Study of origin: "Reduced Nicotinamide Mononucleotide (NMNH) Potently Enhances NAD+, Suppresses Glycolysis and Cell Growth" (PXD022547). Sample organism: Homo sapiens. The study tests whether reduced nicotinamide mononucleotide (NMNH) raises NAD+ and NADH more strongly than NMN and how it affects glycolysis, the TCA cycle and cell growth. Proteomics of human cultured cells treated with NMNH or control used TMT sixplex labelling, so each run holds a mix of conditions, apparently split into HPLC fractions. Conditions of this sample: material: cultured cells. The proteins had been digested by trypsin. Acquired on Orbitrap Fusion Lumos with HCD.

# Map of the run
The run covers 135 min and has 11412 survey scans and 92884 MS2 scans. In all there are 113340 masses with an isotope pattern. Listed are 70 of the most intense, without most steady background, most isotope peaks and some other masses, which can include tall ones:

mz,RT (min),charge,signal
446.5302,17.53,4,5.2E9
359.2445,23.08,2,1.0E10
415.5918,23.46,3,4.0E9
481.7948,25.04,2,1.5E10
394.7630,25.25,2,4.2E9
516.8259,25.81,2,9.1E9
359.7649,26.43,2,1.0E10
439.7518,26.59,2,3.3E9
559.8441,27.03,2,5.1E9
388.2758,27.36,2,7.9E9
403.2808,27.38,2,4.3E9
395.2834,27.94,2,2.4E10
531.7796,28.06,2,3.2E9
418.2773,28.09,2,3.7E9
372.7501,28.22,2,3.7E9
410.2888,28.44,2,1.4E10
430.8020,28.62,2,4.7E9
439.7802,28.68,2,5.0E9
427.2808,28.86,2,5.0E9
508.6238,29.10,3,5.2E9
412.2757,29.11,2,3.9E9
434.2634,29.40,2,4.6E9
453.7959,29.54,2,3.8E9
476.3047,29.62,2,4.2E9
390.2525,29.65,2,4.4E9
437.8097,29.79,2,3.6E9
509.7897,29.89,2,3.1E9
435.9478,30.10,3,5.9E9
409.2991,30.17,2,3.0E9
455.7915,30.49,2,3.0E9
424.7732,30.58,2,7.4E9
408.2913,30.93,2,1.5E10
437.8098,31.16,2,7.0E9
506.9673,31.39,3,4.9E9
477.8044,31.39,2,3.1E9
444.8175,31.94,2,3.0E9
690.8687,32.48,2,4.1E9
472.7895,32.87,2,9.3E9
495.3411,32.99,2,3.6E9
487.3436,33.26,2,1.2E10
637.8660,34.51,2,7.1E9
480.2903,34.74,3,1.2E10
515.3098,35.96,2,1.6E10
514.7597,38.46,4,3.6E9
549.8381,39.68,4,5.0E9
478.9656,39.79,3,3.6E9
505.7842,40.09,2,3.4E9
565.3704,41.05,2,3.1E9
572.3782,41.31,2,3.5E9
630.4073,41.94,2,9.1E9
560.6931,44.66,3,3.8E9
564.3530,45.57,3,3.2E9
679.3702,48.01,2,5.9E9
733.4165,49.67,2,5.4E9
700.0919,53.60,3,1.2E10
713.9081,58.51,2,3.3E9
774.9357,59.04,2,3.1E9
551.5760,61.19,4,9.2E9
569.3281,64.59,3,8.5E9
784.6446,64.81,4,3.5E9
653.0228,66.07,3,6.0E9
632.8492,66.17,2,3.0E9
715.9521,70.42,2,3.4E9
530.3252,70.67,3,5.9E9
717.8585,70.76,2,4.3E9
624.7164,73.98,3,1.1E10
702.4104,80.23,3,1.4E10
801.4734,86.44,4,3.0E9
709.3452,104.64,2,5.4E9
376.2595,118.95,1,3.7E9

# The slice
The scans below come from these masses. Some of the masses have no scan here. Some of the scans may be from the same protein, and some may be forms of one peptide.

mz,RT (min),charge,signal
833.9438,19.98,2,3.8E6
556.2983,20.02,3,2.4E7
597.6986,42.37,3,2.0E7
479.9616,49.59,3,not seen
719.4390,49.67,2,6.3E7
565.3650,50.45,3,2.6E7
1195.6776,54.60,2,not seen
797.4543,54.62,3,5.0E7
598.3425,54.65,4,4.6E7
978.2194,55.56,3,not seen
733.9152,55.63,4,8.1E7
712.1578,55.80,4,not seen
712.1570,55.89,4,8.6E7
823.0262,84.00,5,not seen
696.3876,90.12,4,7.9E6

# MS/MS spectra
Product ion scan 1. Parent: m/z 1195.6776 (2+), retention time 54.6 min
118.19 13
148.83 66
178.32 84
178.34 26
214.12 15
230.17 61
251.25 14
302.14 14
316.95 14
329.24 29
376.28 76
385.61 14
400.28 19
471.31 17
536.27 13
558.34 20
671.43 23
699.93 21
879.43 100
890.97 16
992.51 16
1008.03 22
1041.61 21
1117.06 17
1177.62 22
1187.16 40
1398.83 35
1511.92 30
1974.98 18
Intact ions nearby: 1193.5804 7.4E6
Leading candidate: [+229.1629]-VAASIGNAQK[+229.1629]LPMC[+57.0215]DK[+229.1629] (99%)
From: PDZ and LIM domain protein 1 (PDLIM1, O00151)
Annotation: 230.17 -> tag ion, 329.24 -> b1, 376.28 -> y1, 400.28 -> b2, 471.31 -> b3, 558.34 -> b4, 671.43 -> b5, 699.93 -> b10²⁺, 879.43 -> y5, 992.51 -> y6, 1008.03 -> b15²⁺, 1041.61 -> b9, 1187.16 -> precursor-NH3²⁺, 1398.83 -> b10, 1511.92 -> b11

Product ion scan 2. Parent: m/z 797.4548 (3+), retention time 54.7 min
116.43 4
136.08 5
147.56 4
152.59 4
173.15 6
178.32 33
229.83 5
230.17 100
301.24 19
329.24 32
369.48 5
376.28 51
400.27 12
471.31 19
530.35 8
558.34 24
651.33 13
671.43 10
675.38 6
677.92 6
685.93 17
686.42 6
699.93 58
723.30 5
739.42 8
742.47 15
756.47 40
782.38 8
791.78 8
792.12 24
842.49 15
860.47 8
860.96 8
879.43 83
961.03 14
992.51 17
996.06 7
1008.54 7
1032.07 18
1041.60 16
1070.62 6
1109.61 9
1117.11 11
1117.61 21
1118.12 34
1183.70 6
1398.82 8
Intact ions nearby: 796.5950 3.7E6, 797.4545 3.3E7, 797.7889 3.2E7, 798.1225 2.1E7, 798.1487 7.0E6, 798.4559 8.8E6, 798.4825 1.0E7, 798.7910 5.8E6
The same neutral mass as scan 1, at another charge and at about the same time. Shared peaks include that scan's b4, b5, b9, b10, b10²⁺, y1, y5 and y6.
Leading candidate: [+229.1629]-VAASIGNAQK[+229.1629]LPMC[+57.0215]DK[+229.1629] (99%)
From: PDZ and LIM domain protein 1 (PDLIM1, O00151)
Annotation: 230.17 -> tag ion, 301.24 -> a1, 329.24 -> b1, 376.28 -> y1, 400.27 -> b2, 471.31 -> b3, 530.35 -> a4, 558.34 -> b4, 651.33 -> y3, 671.43 -> b5, 675.38 -> y7²⁺, 699.93 -> b10²⁺, 739.42 -> y8²⁺, 756.47 -> b11²⁺, 782.38 -> y4, 791.78 -> precursor-NH3³⁺, 842.49 -> b7, 860.47 -> y11²⁺, 879.43 -> y5, 992.51 -> y6, 1041.60 -> b9, 1398.82 -> b10

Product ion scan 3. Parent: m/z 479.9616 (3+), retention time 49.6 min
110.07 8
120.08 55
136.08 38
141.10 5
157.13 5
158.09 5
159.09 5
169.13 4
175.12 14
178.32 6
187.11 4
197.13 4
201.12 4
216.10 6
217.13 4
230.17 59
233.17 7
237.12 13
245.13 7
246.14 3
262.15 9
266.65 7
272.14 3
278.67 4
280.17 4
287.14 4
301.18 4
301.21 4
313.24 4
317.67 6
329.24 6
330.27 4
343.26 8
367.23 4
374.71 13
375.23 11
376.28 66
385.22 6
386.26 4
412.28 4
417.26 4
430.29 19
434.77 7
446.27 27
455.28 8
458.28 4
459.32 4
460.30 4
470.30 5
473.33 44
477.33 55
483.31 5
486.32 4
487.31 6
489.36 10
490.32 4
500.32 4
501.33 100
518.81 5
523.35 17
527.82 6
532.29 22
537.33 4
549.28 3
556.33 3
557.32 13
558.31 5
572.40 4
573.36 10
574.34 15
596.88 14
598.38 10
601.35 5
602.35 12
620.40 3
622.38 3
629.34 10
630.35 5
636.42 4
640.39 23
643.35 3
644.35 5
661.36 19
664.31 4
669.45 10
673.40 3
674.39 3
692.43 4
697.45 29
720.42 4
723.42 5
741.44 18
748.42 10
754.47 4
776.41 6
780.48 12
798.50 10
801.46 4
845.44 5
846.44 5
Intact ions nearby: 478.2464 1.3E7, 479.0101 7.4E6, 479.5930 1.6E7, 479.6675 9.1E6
Leading candidate: [+229.1629]-LSAPVTYTK[+229.1629] (99%)
From: Testisin (PRSS21, Q9Y6M0)
Annotation: 136.08 -> immonium Y, 169.13 -> internal PV-CO, 197.13 -> internal PV, 201.12 -> internal VT, 230.17 -> tag ion, 343.26 -> b1, 376.28 -> y1, 412.28 -> b2-H2O, 430.29 -> b2, 459.32 -> y2-H2O, 460.30 -> y2-NH3, 473.33 -> a3, 477.33 -> y2, 483.31 -> b3-H2O, 501.33 -> b3, 598.38 -> b4, 622.38 -> y3-H2O, 640.39 -> y3, 669.45 -> a5, 697.45 -> b5, 723.42 -> y4-H2O, 741.44 -> y4, 780.48 -> b6-H2O, 798.50 -> b6

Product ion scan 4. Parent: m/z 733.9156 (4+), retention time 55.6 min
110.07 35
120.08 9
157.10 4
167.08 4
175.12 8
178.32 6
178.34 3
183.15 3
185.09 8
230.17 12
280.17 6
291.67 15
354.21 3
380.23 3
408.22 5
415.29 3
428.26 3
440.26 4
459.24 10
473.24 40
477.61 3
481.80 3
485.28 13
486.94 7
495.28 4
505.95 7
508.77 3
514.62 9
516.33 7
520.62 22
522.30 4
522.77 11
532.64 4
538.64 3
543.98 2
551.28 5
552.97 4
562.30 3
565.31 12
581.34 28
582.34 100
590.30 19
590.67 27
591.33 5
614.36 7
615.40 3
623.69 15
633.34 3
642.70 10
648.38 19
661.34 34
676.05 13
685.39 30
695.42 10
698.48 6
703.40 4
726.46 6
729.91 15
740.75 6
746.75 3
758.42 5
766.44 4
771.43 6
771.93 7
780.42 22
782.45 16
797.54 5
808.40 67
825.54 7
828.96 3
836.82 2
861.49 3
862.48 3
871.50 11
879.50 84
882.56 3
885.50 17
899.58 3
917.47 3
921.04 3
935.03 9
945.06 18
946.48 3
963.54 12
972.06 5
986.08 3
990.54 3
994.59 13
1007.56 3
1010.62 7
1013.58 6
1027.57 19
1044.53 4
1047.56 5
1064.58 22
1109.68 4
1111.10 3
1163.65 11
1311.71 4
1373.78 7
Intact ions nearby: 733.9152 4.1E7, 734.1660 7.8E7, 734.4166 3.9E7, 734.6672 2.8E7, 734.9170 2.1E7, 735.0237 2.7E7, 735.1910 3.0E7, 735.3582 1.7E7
Leading candidate: [+229.1629]-SSGEAFHVGK[+229.1629]TPIVGQPSIPGGPVR (99%)
From: Alpha-2-HS-glycoprotein (AHSG, P12763, Bos taurus), a common contaminant
Annotation: 110.07 -> immonium H, 120.08 -> immonium F, 157.10 -> internal VG, 167.08 -> internal PS-H2O, 175.12 -> y1, 185.09 -> internal PS, 230.17 -> tag ion, 291.67 -> y6²⁺, 354.21 -> y3-NH3, 408.22 -> internal PGGPV, 415.29 -> internal GK[+229.1629], 428.26 -> y4, 440.26 -> y9²⁺, 473.24 -> b7²⁺, 485.28 -> y5, 486.94 -> b10³⁺, 495.28 -> y10-H2O²⁺, 516.33 -> internal GK[+229.1629]T, 520.62 -> b11³⁺, 522.77 -> b8²⁺, 551.28 -> b9²⁺, 552.97 -> b12³⁺, 562.30 -> a4, 565.31 -> y6-NH3, 582.34 -> y6, 590.30 -> b4, 590.67 -> b13³⁺, 615.40 -> internal VGK[+229.1629]T, 623.69 -> b14³⁺, 633.34 -> a5, 642.70 -> b15³⁺, 661.34 -> b5, 685.39 -> b16³⁺, 695.42 -> y7, 729.91 -> b10²⁺, 746.75 -> b18³⁺, 771.43 -> b11-H2O²⁺, 771.93 -> b11-NH3²⁺, 782.45 -> y8, 808.40 -> b6, 828.96 -> b12²⁺, 861.49 -> y9-H2O, 862.48 -> y9-NH3, 879.50 -> y9, 885.50 -> b13²⁺, 935.03 -> b14²⁺, 945.06 -> y17²⁺, 963.54 -> b15²⁺, 986.08 -> y18-NH3²⁺, 990.54 -> y10-NH3, 994.59 -> y18²⁺, 1007.56 -> y10, 1027.57 -> b16²⁺, 1044.53 -> b8, 1047.56 -> y11-NH3, 1064.58 -> y11, 1111.10 -> b18-NH3²⁺, 1163.65 -> y12, 1373.78 -> y14

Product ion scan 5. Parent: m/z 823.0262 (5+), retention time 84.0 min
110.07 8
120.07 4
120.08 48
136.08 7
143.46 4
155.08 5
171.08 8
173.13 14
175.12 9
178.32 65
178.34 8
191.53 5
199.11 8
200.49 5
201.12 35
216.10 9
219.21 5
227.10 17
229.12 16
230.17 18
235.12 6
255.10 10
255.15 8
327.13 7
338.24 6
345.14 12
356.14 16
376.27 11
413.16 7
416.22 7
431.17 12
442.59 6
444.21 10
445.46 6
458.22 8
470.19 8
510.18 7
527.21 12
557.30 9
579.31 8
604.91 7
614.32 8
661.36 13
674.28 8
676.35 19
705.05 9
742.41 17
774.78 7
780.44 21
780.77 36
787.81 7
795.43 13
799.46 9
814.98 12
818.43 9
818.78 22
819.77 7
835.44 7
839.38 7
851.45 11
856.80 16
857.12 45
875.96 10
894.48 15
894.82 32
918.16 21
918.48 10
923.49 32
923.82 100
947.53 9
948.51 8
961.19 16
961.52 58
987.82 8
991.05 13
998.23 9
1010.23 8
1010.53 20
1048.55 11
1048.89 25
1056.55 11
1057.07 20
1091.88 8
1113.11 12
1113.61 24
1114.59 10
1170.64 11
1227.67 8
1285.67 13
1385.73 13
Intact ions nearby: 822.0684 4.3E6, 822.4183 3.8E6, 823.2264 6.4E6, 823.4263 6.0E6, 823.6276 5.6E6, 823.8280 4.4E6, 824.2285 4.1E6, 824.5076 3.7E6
Leading candidate: VESGALGPEENFLSLDDILMSHEK[+229.1629]LPVRTETAMPR (90%)
From: DNA replication complex GINS protein PSF3 (GINS3, Q9BRX5)
Annotation: 110.07 -> immonium H, 120.08 -> immonium F, 175.12 -> y1, 201.12 -> a2, 216.10 -> internal SGA, 229.12 -> b2, 230.17 -> tag ion, 255.15 -> y2-NH3, 345.14 -> internal ESGA, 356.14 -> internal PEE, 579.31 -> y10²⁺, 614.32 -> b7, 742.41 -> y17³⁺, 894.48 -> y21³⁺, 894.82 -> y21³⁺ 13C, 923.49 -> y22³⁺, 923.82 -> y22³⁺ 13C, 947.53 -> y14²⁺, 961.19 -> y23³⁺, 991.05 -> y15²⁺, 1113.11 -> y17²⁺, 1113.61 -> y17²⁺ 13C

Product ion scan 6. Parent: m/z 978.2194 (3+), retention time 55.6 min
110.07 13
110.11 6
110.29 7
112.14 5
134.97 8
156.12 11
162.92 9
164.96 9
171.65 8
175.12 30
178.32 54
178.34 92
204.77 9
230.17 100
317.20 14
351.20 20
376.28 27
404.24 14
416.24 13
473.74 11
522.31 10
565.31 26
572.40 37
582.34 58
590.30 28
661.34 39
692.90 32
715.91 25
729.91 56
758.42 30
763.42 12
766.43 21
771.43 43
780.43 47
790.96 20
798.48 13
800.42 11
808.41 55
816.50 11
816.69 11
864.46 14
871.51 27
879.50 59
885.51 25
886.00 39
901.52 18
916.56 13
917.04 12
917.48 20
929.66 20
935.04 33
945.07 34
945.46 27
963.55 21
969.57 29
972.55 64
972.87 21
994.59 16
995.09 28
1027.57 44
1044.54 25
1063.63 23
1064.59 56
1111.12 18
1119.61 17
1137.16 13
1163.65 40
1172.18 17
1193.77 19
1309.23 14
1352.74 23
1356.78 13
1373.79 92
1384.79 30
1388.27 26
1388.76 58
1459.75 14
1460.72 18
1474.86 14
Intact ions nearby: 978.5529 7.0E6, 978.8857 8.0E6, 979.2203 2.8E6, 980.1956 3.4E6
Same neutral mass as scan 4, at another charge and at about the same time. Recurring here: that scan's y1, y6, y9, y11, y12, y14, y17²⁺ and y18²⁺.
Leading candidate: [+229.1629]-SSGEAFHVGK[+229.1629]TPIVGQPSIPGGPVR (99%)
From: Alpha-2-HS-glycoprotein (AHSG, P12763, Bos taurus), a common contaminant
Annotation: 110.07 -> immonium H, 175.12 -> y1, 230.17 -> tag ion, 317.20 -> b1, 404.24 -> b2, 565.31 -> y6-NH3, 582.34 -> y6, 590.30 -> b4, 661.34 -> b5, 729.91 -> b10²⁺, 771.43 -> b11-H2O²⁺, 780.43 -> b11²⁺, 808.41 -> b6, 879.50 -> y9, 885.51 -> b13²⁺, 886.00 -> b13²⁺ 13C, 916.56 -> y16²⁺, 935.04 -> b14²⁺, 945.07 -> y17²⁺, 945.46 -> b7, 963.55 -> b15²⁺, 972.55 -> precursor-NH3³⁺, 994.59 -> y18²⁺, 995.09 -> y18²⁺ 13C, 1027.57 -> b16²⁺, 1044.54 -> b8, 1064.59 -> y11, 1111.12 -> b18-NH3²⁺, 1119.61 -> b18²⁺, 1163.65 -> y12, 1172.18 -> y21²⁺, 1356.78 -> y14-NH3, 1373.79 -> y14, 1474.86 -> y15

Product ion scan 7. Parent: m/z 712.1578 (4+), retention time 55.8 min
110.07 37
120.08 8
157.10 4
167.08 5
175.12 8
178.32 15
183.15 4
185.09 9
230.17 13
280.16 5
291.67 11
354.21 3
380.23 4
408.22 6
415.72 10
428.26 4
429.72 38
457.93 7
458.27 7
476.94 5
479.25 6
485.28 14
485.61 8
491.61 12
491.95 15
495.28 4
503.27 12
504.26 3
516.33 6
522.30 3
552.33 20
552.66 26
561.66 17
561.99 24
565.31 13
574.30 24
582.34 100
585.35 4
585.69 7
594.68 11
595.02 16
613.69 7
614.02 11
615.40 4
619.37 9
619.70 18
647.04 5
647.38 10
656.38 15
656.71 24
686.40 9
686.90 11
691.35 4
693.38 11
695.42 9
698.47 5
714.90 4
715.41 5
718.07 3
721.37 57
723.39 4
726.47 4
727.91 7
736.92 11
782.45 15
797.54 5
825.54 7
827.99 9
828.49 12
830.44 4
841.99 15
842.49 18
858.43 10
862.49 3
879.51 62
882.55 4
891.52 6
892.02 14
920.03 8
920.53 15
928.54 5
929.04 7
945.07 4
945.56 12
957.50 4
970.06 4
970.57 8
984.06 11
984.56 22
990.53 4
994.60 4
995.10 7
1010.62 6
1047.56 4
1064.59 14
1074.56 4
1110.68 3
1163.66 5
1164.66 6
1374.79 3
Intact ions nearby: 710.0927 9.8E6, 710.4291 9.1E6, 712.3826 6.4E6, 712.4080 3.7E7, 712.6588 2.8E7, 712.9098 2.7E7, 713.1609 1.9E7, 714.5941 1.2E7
Compared with scan 4, this peptide measures about 87.03 Da lighter. Shared peaks include that scan's y6²⁺, y7, y8, y9, y11, y12, y17²⁺ and y18²⁺. Shifted by that mass, divided by the ion's charge: scan 4's b4 to 503.27 (b3 here), b5 to 574.30 (b4 here), b6 to 721.37 (b5 here), b7²⁺ to 429.72 (b6²⁺ here), b8 to 957.50 (b7 here).
Leading candidate: [+229.1629]-SGEAFHVGK[+229.1629]TPIVGQPSIPGGPVR (99%)
From: Alpha-2-HS-glycoprotein (AHSG, P12763, Bos taurus), a common contaminant
Annotation: 110.07 -> immonium H, 120.08 -> immonium F, 157.10 -> internal VG, 167.08 -> internal PS-H2O, 175.12 -> y1, 185.09 -> internal PS, 230.17 -> tag ion, 291.67 -> y6²⁺, 354.21 -> y3-NH3, 408.22 -> internal PGGPV, 428.26 -> y4, 429.72 -> b6²⁺, 457.93 -> b9³⁺, 458.27 -> b9³⁺ 13C, 479.25 -> b7²⁺, 485.28 -> y5, 491.61 -> b10³⁺, 491.95 -> b10³⁺ 13C, 495.28 -> y10-H2O²⁺, 503.27 -> b3, 516.33 -> internal GK[+229.1629]T, 561.66 -> b12³⁺, 561.99 -> b12³⁺ 13C, 565.31 -> y6-NH3, 574.30 -> b4, 582.34 -> y6, 594.68 -> b13³⁺, 595.02 -> b13³⁺ 13C, 613.69 -> b14³⁺, 614.02 -> b14³⁺ 13C, 615.40 -> internal VGK[+229.1629]T, 656.38 -> b15³⁺, 656.71 -> b15³⁺ 13C, 686.40 -> b9²⁺, 686.90 -> b9²⁺ 13C, 693.38 -> a5, 695.42 -> y7, 721.37 -> b5, 727.91 -> b10-H2O²⁺, 736.92 -> b10²⁺, 782.45 -> y8, 830.44 -> a6, 841.99 -> b12²⁺, 842.49 -> b12²⁺ 13C, 858.43 -> b6, 879.51 -> y9, 891.52 -> b13²⁺, 920.03 -> b14²⁺, 920.53 -> b14²⁺ 13C, 945.07 -> y17²⁺, 957.50 -> b7, 984.06 -> b15²⁺, 984.56 -> b15²⁺ 13C, 990.53 -> y10-NH3, 994.60 -> y18²⁺, 995.10 -> y18²⁺ 13C, 1047.56 -> y11-NH3, 1064.59 -> y11, 1163.66 -> y12, 1164.66 -> y12 13C

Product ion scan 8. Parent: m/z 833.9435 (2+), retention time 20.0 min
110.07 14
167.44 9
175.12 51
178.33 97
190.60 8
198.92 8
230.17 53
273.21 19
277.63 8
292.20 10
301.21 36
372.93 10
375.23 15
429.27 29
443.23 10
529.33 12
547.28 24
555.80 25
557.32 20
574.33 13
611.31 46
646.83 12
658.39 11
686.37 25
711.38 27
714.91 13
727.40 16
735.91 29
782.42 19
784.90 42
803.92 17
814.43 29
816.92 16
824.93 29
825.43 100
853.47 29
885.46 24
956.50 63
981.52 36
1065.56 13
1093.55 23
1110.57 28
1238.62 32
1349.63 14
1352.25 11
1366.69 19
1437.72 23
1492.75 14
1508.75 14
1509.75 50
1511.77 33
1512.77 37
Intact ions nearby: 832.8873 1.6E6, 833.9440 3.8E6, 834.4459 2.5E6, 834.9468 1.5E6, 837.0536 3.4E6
Leading candidate: [+229.1629]-AQQEQAAHQASLR (99%)
From: Transforming acidic coiled-coil-containing protein 2 (TACC2, O95359)
Annotation: 110.07 -> immonium H, 175.12 -> y1, 230.17 -> tag ion, 273.21 -> a1, 301.21 -> b1, 375.23 -> y3, 429.27 -> b2, 529.33 -> a3, 547.28 -> b8²⁺, 555.80 -> y10²⁺, 557.32 -> b3, 574.33 -> y5, 611.31 -> b9²⁺, 646.83 -> b10²⁺, 686.37 -> b4, 711.38 -> y6, 782.42 -> y7, 814.43 -> b5, 824.93 -> precursor-H2O²⁺, 825.43 -> precursor-NH3²⁺, 853.47 -> y8, 885.46 -> b6, 956.50 -> b7, 981.52 -> y9, 1065.56 -> a8, 1093.55 -> b8, 1110.57 -> y10, 1238.62 -> y11, 1349.63 -> y12-NH3, 1366.69 -> y12, 1492.75 -> b12

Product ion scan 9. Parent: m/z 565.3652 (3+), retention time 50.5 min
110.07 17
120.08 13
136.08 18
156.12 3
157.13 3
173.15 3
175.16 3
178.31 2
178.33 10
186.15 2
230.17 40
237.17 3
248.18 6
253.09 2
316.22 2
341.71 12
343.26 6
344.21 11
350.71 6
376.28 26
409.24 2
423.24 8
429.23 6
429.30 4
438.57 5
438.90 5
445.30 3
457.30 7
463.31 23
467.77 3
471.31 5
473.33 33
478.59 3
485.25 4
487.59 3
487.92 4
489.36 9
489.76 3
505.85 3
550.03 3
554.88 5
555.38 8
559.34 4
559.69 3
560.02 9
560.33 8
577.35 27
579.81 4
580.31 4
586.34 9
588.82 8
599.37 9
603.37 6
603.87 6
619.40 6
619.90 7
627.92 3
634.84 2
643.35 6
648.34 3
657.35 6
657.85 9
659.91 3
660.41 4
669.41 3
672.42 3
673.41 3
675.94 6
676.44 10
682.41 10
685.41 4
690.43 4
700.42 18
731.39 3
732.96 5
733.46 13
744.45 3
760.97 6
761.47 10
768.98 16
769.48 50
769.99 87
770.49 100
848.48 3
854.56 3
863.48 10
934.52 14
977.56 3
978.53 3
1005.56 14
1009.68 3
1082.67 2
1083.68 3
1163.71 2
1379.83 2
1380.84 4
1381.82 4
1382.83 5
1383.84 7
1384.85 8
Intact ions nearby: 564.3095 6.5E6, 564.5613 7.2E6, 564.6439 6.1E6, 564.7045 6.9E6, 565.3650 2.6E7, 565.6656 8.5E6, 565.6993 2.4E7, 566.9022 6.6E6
Leading candidate: [+229.1629]-NIEVYK[+229.1629]LK[+229.1629] (90%)
From: Lariat debranching enzyme (DBR1, Q9UK59)
Annotation: 136.08 -> immonium Y, 230.17 -> tag ion, 316.22 -> a1, 344.21 -> b1, 376.28 -> y1, 429.30 -> a2, 457.30 -> b2, 489.36 -> y2, 554.88 -> y5²⁺, 559.69 -> precursor-NH3³⁺, 586.34 -> b3, 603.37 -> b6²⁺, 603.87 -> b6²⁺ 13C, 619.40 -> y6²⁺, 619.90 -> y6²⁺ 13C, 659.91 -> b7²⁺, 660.41 -> b7²⁺ 13C, 675.94 -> y7²⁺, 685.41 -> b4, 848.48 -> b5, 1009.68 -> y4

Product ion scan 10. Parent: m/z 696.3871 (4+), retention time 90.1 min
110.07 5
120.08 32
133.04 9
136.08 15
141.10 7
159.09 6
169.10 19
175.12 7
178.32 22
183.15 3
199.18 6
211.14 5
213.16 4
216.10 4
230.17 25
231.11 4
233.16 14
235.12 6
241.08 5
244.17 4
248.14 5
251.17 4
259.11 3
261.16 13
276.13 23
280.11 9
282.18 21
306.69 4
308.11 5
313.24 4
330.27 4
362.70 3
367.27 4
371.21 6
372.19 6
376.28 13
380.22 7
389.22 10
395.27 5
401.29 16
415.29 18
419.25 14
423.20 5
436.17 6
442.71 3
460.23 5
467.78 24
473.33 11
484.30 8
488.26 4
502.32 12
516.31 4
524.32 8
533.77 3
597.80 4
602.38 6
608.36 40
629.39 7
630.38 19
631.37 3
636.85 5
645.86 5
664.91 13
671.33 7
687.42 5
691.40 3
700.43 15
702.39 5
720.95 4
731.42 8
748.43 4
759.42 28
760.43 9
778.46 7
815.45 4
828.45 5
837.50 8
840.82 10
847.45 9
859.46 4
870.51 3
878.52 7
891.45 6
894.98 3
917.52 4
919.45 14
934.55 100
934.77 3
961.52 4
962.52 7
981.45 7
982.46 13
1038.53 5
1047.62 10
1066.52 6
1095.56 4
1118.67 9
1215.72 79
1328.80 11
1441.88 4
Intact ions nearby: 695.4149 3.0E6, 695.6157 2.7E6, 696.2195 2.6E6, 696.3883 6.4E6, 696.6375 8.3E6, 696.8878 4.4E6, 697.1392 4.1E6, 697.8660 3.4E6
Leading candidate: K[+229.1629]GSQEC[+57.0215]FQFILPALPHAIDLLR (99%)
From: Gephyrin (GPHN, Q9NQX3)
Annotation: 110.07 -> immonium H, 120.08 -> immonium F, 133.04 -> immonium C(cam), 141.10 -> internal PA-CO, 169.10 -> internal PA, 175.12 -> y1, 183.15 -> internal LP-CO, 211.14 -> internal LP, 216.10 -> internal SQ, 230.17 -> tag ion, 233.16 -> internal FI-CO, 235.12 -> internal PH, 248.14 -> internal FQ-CO, 261.16 -> internal FI, 276.13 -> internal FQ, 280.11 -> internal C[+57.0215]F-CO, 282.18 -> internal LPA, 306.69 -> b4-H2O²⁺, 308.11 -> internal C[+57.0215]F, 330.27 -> a1, 371.21 -> b5-H2O²⁺, 380.22 -> b5²⁺, 389.22 -> internal QFI, 395.27 -> internal ILPA, 401.29 -> y3, 415.29 -> b2, 419.25 -> y7²⁺, 423.20 -> internal FQF, 436.17 -> internal C[+57.0215]FQ, 460.23 -> b6²⁺, 467.78 -> y8²⁺, 484.30 -> b3-H2O, 502.32 -> b3, 516.31 -> y4, 524.32 -> y9²⁺, 533.77 -> b7²⁺, 597.80 -> b8²⁺, 602.38 -> a4, 608.36 -> y11²⁺, 629.39 -> y5, 630.38 -> b4, 664.91 -> y12²⁺, 671.33 -> b9²⁺, 700.43 -> y6, 731.42 -> a5, 759.42 -> b5, 837.50 -> y7, 891.45 -> a6, 917.52 -> y8-NH3, 919.45 -> b6, 934.55 -> y8, 1038.53 -> a7, 1047.62 -> y9, 1066.52 -> b7, 1118.67 -> y10, 1215.72 -> y11, 1328.80 -> y12, 1441.88 -> y13

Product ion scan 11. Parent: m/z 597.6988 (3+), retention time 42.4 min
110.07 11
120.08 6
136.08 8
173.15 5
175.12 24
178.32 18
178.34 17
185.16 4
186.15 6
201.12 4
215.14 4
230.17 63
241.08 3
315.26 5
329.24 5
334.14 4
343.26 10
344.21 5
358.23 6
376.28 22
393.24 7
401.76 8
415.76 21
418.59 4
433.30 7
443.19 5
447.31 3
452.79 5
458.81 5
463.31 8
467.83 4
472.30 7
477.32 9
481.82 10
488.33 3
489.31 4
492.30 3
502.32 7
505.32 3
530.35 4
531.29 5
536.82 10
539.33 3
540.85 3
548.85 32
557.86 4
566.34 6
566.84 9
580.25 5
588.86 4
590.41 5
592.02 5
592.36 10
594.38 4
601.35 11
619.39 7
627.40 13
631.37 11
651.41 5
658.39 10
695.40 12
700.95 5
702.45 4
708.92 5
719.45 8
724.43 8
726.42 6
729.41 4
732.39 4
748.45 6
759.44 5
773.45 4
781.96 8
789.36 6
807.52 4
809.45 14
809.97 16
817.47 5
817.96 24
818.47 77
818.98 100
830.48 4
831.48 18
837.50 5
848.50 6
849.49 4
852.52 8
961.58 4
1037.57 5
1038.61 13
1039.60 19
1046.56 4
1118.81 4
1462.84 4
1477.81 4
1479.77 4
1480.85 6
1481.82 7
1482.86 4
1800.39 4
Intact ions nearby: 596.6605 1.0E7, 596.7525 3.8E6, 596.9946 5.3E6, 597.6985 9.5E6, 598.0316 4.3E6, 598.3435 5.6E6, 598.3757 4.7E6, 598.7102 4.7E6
Leading candidate: [+229.1629]-NK[+229.1629]EIEELTK[+229.1629] (90%)
From: Transforming acidic coiled-coil-containing protein 2 (TACC2, O95359)
Annotation: 230.17 -> tag ion, 344.21 -> b1, 376.28 -> y1, 415.76 -> b3²⁺, 472.30 -> b4²⁺, 477.32 -> y2, 536.82 -> b5²⁺, 590.41 -> y3, 592.02 -> precursor-NH3³⁺, 601.35 -> b6²⁺, 719.45 -> y4, 830.48 -> y5-H2O, 831.48 -> y5-NH3, 848.50 -> y5, 961.58 -> y6

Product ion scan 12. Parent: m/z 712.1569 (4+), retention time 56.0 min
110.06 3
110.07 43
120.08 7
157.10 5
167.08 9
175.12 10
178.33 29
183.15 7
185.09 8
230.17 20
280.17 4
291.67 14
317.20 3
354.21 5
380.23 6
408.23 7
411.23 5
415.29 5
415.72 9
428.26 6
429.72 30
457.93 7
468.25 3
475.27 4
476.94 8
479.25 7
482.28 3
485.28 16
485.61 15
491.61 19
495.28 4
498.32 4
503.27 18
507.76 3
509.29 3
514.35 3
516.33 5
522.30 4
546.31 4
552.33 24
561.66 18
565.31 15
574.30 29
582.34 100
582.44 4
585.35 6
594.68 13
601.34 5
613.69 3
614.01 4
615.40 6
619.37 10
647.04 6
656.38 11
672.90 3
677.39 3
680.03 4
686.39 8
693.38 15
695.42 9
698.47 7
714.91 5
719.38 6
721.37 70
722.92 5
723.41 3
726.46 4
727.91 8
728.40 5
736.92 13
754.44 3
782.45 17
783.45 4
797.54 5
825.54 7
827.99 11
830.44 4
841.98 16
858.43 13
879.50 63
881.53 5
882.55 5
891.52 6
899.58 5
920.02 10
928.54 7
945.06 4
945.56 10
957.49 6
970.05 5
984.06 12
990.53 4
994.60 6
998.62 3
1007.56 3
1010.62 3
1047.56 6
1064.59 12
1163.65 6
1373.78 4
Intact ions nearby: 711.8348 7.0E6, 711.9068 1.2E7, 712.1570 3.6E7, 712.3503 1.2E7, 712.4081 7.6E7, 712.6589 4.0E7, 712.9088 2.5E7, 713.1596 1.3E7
The same precursor as scan 7 and at about the same time. The peaks in common include scan 7's y6²⁺, y7, y8, y9, y11, y12, y17²⁺ and y18²⁺.
Leading candidate: [+229.1629]-SGEAFHVGK[+229.1629]TPIVGQPSIPGGPVR (99%)
From: Alpha-2-HS-glycoprotein (AHSG, P12763, Bos taurus), a common contaminant
Annotation: 110.07 -> immonium H, 120.08 -> immonium F, 157.10 -> internal VG, 167.08 -> internal PS-H2O, 175.12 -> y1, 185.09 -> internal PS, 230.17 -> tag ion, 291.67 -> y6²⁺, 317.20 -> b1, 354.21 -> y3-NH3, 408.23 -> internal PGGPV, 411.23 -> y4-NH3, 415.29 -> internal GK[+229.1629], 428.26 -> y4, 429.72 -> b6²⁺, 457.93 -> b9³⁺, 468.25 -> y5-NH3, 475.27 -> a3, 479.25 -> b7²⁺, 485.28 -> y5, 491.61 -> b10³⁺, 495.28 -> y10-H2O²⁺, 498.32 -> internal GK[+229.1629]T-H2O, 503.27 -> b3, 507.76 -> b8²⁺, 514.35 -> internal VGK[+229.1629], 516.33 -> internal GK[+229.1629]T, 546.31 -> a4, 561.66 -> b12³⁺, 565.31 -> y6-NH3, 574.30 -> b4, 582.34 -> y6, 594.68 -> b13³⁺, 613.69 -> b14³⁺, 615.40 -> internal VGK[+229.1629]T, 656.38 -> b15³⁺, 677.39 -> b9-H2O²⁺, 686.39 -> b9²⁺, 693.38 -> a5, 695.42 -> y7, 721.37 -> b5, 727.91 -> b10-H2O²⁺, 728.40 -> b10-NH3²⁺, 736.92 -> b10²⁺, 782.45 -> y8, 841.98 -> b12²⁺, 858.43 -> b6, 879.50 -> y9, 891.52 -> b13²⁺, 920.02 -> b14²⁺, 945.06 -> y17²⁺, 957.49 -> b7, 984.06 -> b15²⁺, 990.53 -> y10-NH3, 994.60 -> y18²⁺, 1007.56 -> y10, 1047.56 -> y11-NH3, 1064.59 -> y11, 1163.65 -> y12, 1373.78 -> y14

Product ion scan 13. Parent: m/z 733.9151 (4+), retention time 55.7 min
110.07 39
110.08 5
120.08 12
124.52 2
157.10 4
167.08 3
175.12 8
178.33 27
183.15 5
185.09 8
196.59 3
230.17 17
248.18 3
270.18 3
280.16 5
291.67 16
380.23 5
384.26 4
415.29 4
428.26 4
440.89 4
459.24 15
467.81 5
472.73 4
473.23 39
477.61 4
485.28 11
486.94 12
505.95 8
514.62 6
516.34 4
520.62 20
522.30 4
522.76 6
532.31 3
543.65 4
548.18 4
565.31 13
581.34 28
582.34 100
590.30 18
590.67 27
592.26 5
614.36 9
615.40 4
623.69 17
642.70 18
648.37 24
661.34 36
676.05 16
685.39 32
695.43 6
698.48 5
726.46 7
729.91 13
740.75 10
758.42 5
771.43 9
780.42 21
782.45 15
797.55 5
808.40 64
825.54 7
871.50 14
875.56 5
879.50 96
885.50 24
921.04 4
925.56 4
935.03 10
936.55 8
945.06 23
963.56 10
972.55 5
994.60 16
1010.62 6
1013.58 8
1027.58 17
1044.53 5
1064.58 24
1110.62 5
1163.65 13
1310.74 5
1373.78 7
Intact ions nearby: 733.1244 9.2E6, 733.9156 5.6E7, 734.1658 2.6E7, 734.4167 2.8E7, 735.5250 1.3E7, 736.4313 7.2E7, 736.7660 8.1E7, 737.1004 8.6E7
The same precursor as scan 4 and at about the same time. The peaks in common include that scan's y7, y8, y9, y11, y12, y14, y17²⁺ and y18²⁺.
Leading candidate: [+229.1629]-SSGEAFHVGK[+229.1629]TPIVGQPSIPGGPVR (99%)
From: Alpha-2-HS-glycoprotein (AHSG, P12763, Bos taurus), a common contaminant
Annotation: 110.07 -> immonium H, 120.08 -> immonium F, 157.10 -> internal VG, 167.08 -> internal PS-H2O, 175.12 -> y1, 185.09 -> internal PS, 230.17 -> tag ion, 270.18 -> internal IVG, 291.67 -> y6²⁺, 428.26 -> y4, 473.23 -> b7²⁺, 485.28 -> y5, 486.94 -> b10³⁺, 516.34 -> internal GK[+229.1629]T, 520.62 -> b11³⁺, 522.76 -> b8²⁺, 565.31 -> y6-NH3, 582.34 -> y6, 590.30 -> b4, 590.67 -> b13³⁺, 615.40 -> internal VGK[+229.1629]T, 623.69 -> b14³⁺, 642.70 -> b15³⁺, 661.34 -> b5, 685.39 -> b16³⁺, 695.43 -> y7, 729.91 -> b10²⁺, 771.43 -> b11-H2O²⁺, 780.42 -> b11²⁺, 782.45 -> y8, 808.40 -> b6, 879.50 -> y9, 885.50 -> b13²⁺, 935.03 -> b14²⁺, 936.55 -> y17-NH3²⁺, 945.06 -> y17²⁺, 963.56 -> b15²⁺, 994.60 -> y18²⁺, 1027.58 -> b16²⁺, 1044.53 -> b8, 1064.58 -> y11, 1110.62 -> b18-H2O²⁺, 1163.65 -> y12, 1373.78 -> y14

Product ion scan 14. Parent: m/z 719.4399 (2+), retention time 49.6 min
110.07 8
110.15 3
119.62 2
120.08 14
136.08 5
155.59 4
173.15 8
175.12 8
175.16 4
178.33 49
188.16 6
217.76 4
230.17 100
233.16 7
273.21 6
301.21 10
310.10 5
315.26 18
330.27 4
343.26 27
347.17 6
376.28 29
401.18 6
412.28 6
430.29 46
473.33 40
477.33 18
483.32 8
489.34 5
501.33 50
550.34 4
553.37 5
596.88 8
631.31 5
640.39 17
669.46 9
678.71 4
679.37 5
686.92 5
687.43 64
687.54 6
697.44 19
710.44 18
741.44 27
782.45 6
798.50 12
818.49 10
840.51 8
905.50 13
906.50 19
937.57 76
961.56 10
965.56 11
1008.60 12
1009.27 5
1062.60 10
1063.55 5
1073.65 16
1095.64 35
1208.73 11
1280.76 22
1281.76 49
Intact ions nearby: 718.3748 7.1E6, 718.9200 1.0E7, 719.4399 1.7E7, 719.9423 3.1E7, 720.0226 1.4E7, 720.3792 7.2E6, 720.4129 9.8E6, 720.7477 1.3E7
Same neutral mass as scan 3, in a different charge state and at about the same time. Shared peaks include scan 3's b2, b3, b5, b6, y1, y2, y3 and y4.
Leading candidate: [+229.1629]-LSAPVTYTK[+229.1629] (99%)
From: Testisin (PRSS21, Q9Y6M0)
Annotation: 136.08 -> immonium Y, 230.17 -> tag ion, 315.26 -> a1, 343.26 -> b1, 376.28 -> y1, 412.28 -> b2-H2O, 430.29 -> b2, 473.33 -> a3, 477.33 -> y2, 483.32 -> b3-H2O, 501.33 -> b3, 640.39 -> y3, 669.46 -> a5, 697.44 -> b5, 710.44 -> precursor-H2O²⁺, 741.44 -> y4, 798.50 -> b6, 840.51 -> y5, 937.57 -> y6, 961.56 -> b7, 1008.60 -> y7, 1062.60 -> b8, 1095.64 -> y8

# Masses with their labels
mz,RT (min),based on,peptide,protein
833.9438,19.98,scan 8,[+229.1629]-AQQEQAAHQASLR,TACC2
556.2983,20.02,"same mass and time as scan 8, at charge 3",[+229.1629]-AQQEQAAHQASLR,TACC2
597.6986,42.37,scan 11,[+229.1629]-NK[+229.1629]EIEELTK[+229.1629],TACC2
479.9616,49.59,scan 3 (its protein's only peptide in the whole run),[+229.1629]-LSAPVTYTK[+229.1629],PRSS21 (rests on one peptide)
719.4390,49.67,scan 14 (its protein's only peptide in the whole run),[+229.1629]-LSAPVTYTK[+229.1629],PRSS21 (rests on one peptide)
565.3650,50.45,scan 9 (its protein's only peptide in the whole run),[+229.1629]-NIEVYK[+229.1629]LK[+229.1629],DBR1 (rests on one peptide)
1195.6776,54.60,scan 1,[+229.1629]-VAASIGNAQK[+229.1629]LPMC[+57.0215]DK[+229.1629],PDLIM1
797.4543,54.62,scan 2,[+229.1629]-VAASIGNAQK[+229.1629]LPMC[+57.0215]DK[+229.1629],PDLIM1
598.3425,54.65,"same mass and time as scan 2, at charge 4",[+229.1629]-VAASIGNAQK[+229.1629]LPMC[+57.0215]DK[+229.1629],PDLIM1
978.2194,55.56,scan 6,[+229.1629]-SSGEAFHVGK[+229.1629]TPIVGQPSIPGGPVR,"AHSG of Bos taurus, a contaminant"
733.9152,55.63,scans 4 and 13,[+229.1629]-SSGEAFHVGK[+229.1629]TPIVGQPSIPGGPVR,"AHSG of Bos taurus, a contaminant"
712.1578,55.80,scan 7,[+229.1629]-SGEAFHVGK[+229.1629]TPIVGQPSIPGGPVR,"AHSG of Bos taurus, a contaminant"
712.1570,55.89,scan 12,[+229.1629]-SGEAFHVGK[+229.1629]TPIVGQPSIPGGPVR,"AHSG of Bos taurus, a contaminant"
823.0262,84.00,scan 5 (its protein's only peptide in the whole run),VESGALGPEENFLSLDDILMSHEK[+229.1629]LPVRTETAMPR,GINS3 (rests on one peptide)
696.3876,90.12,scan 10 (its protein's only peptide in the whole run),K[+229.1629]GSQEC[+57.0215]FQFILPALPHAIDLLR,GPHN (rests on one peptide)

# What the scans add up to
- Scans 4, 6, 7, 12 and 13: 2 peptides of Alpha-2-HS-glycoprotein (AHSG, P12763, Bos taurus), a common contaminant. These scans cover residues 324-348 of its 359 residues.
- Scans 8 and 11: 2 peptides of Transforming acidic coiled-coil-containing protein 2 (TACC2, O95359). These scans cover residues 2899-2911 and 2928-2936 of its 2948 residues.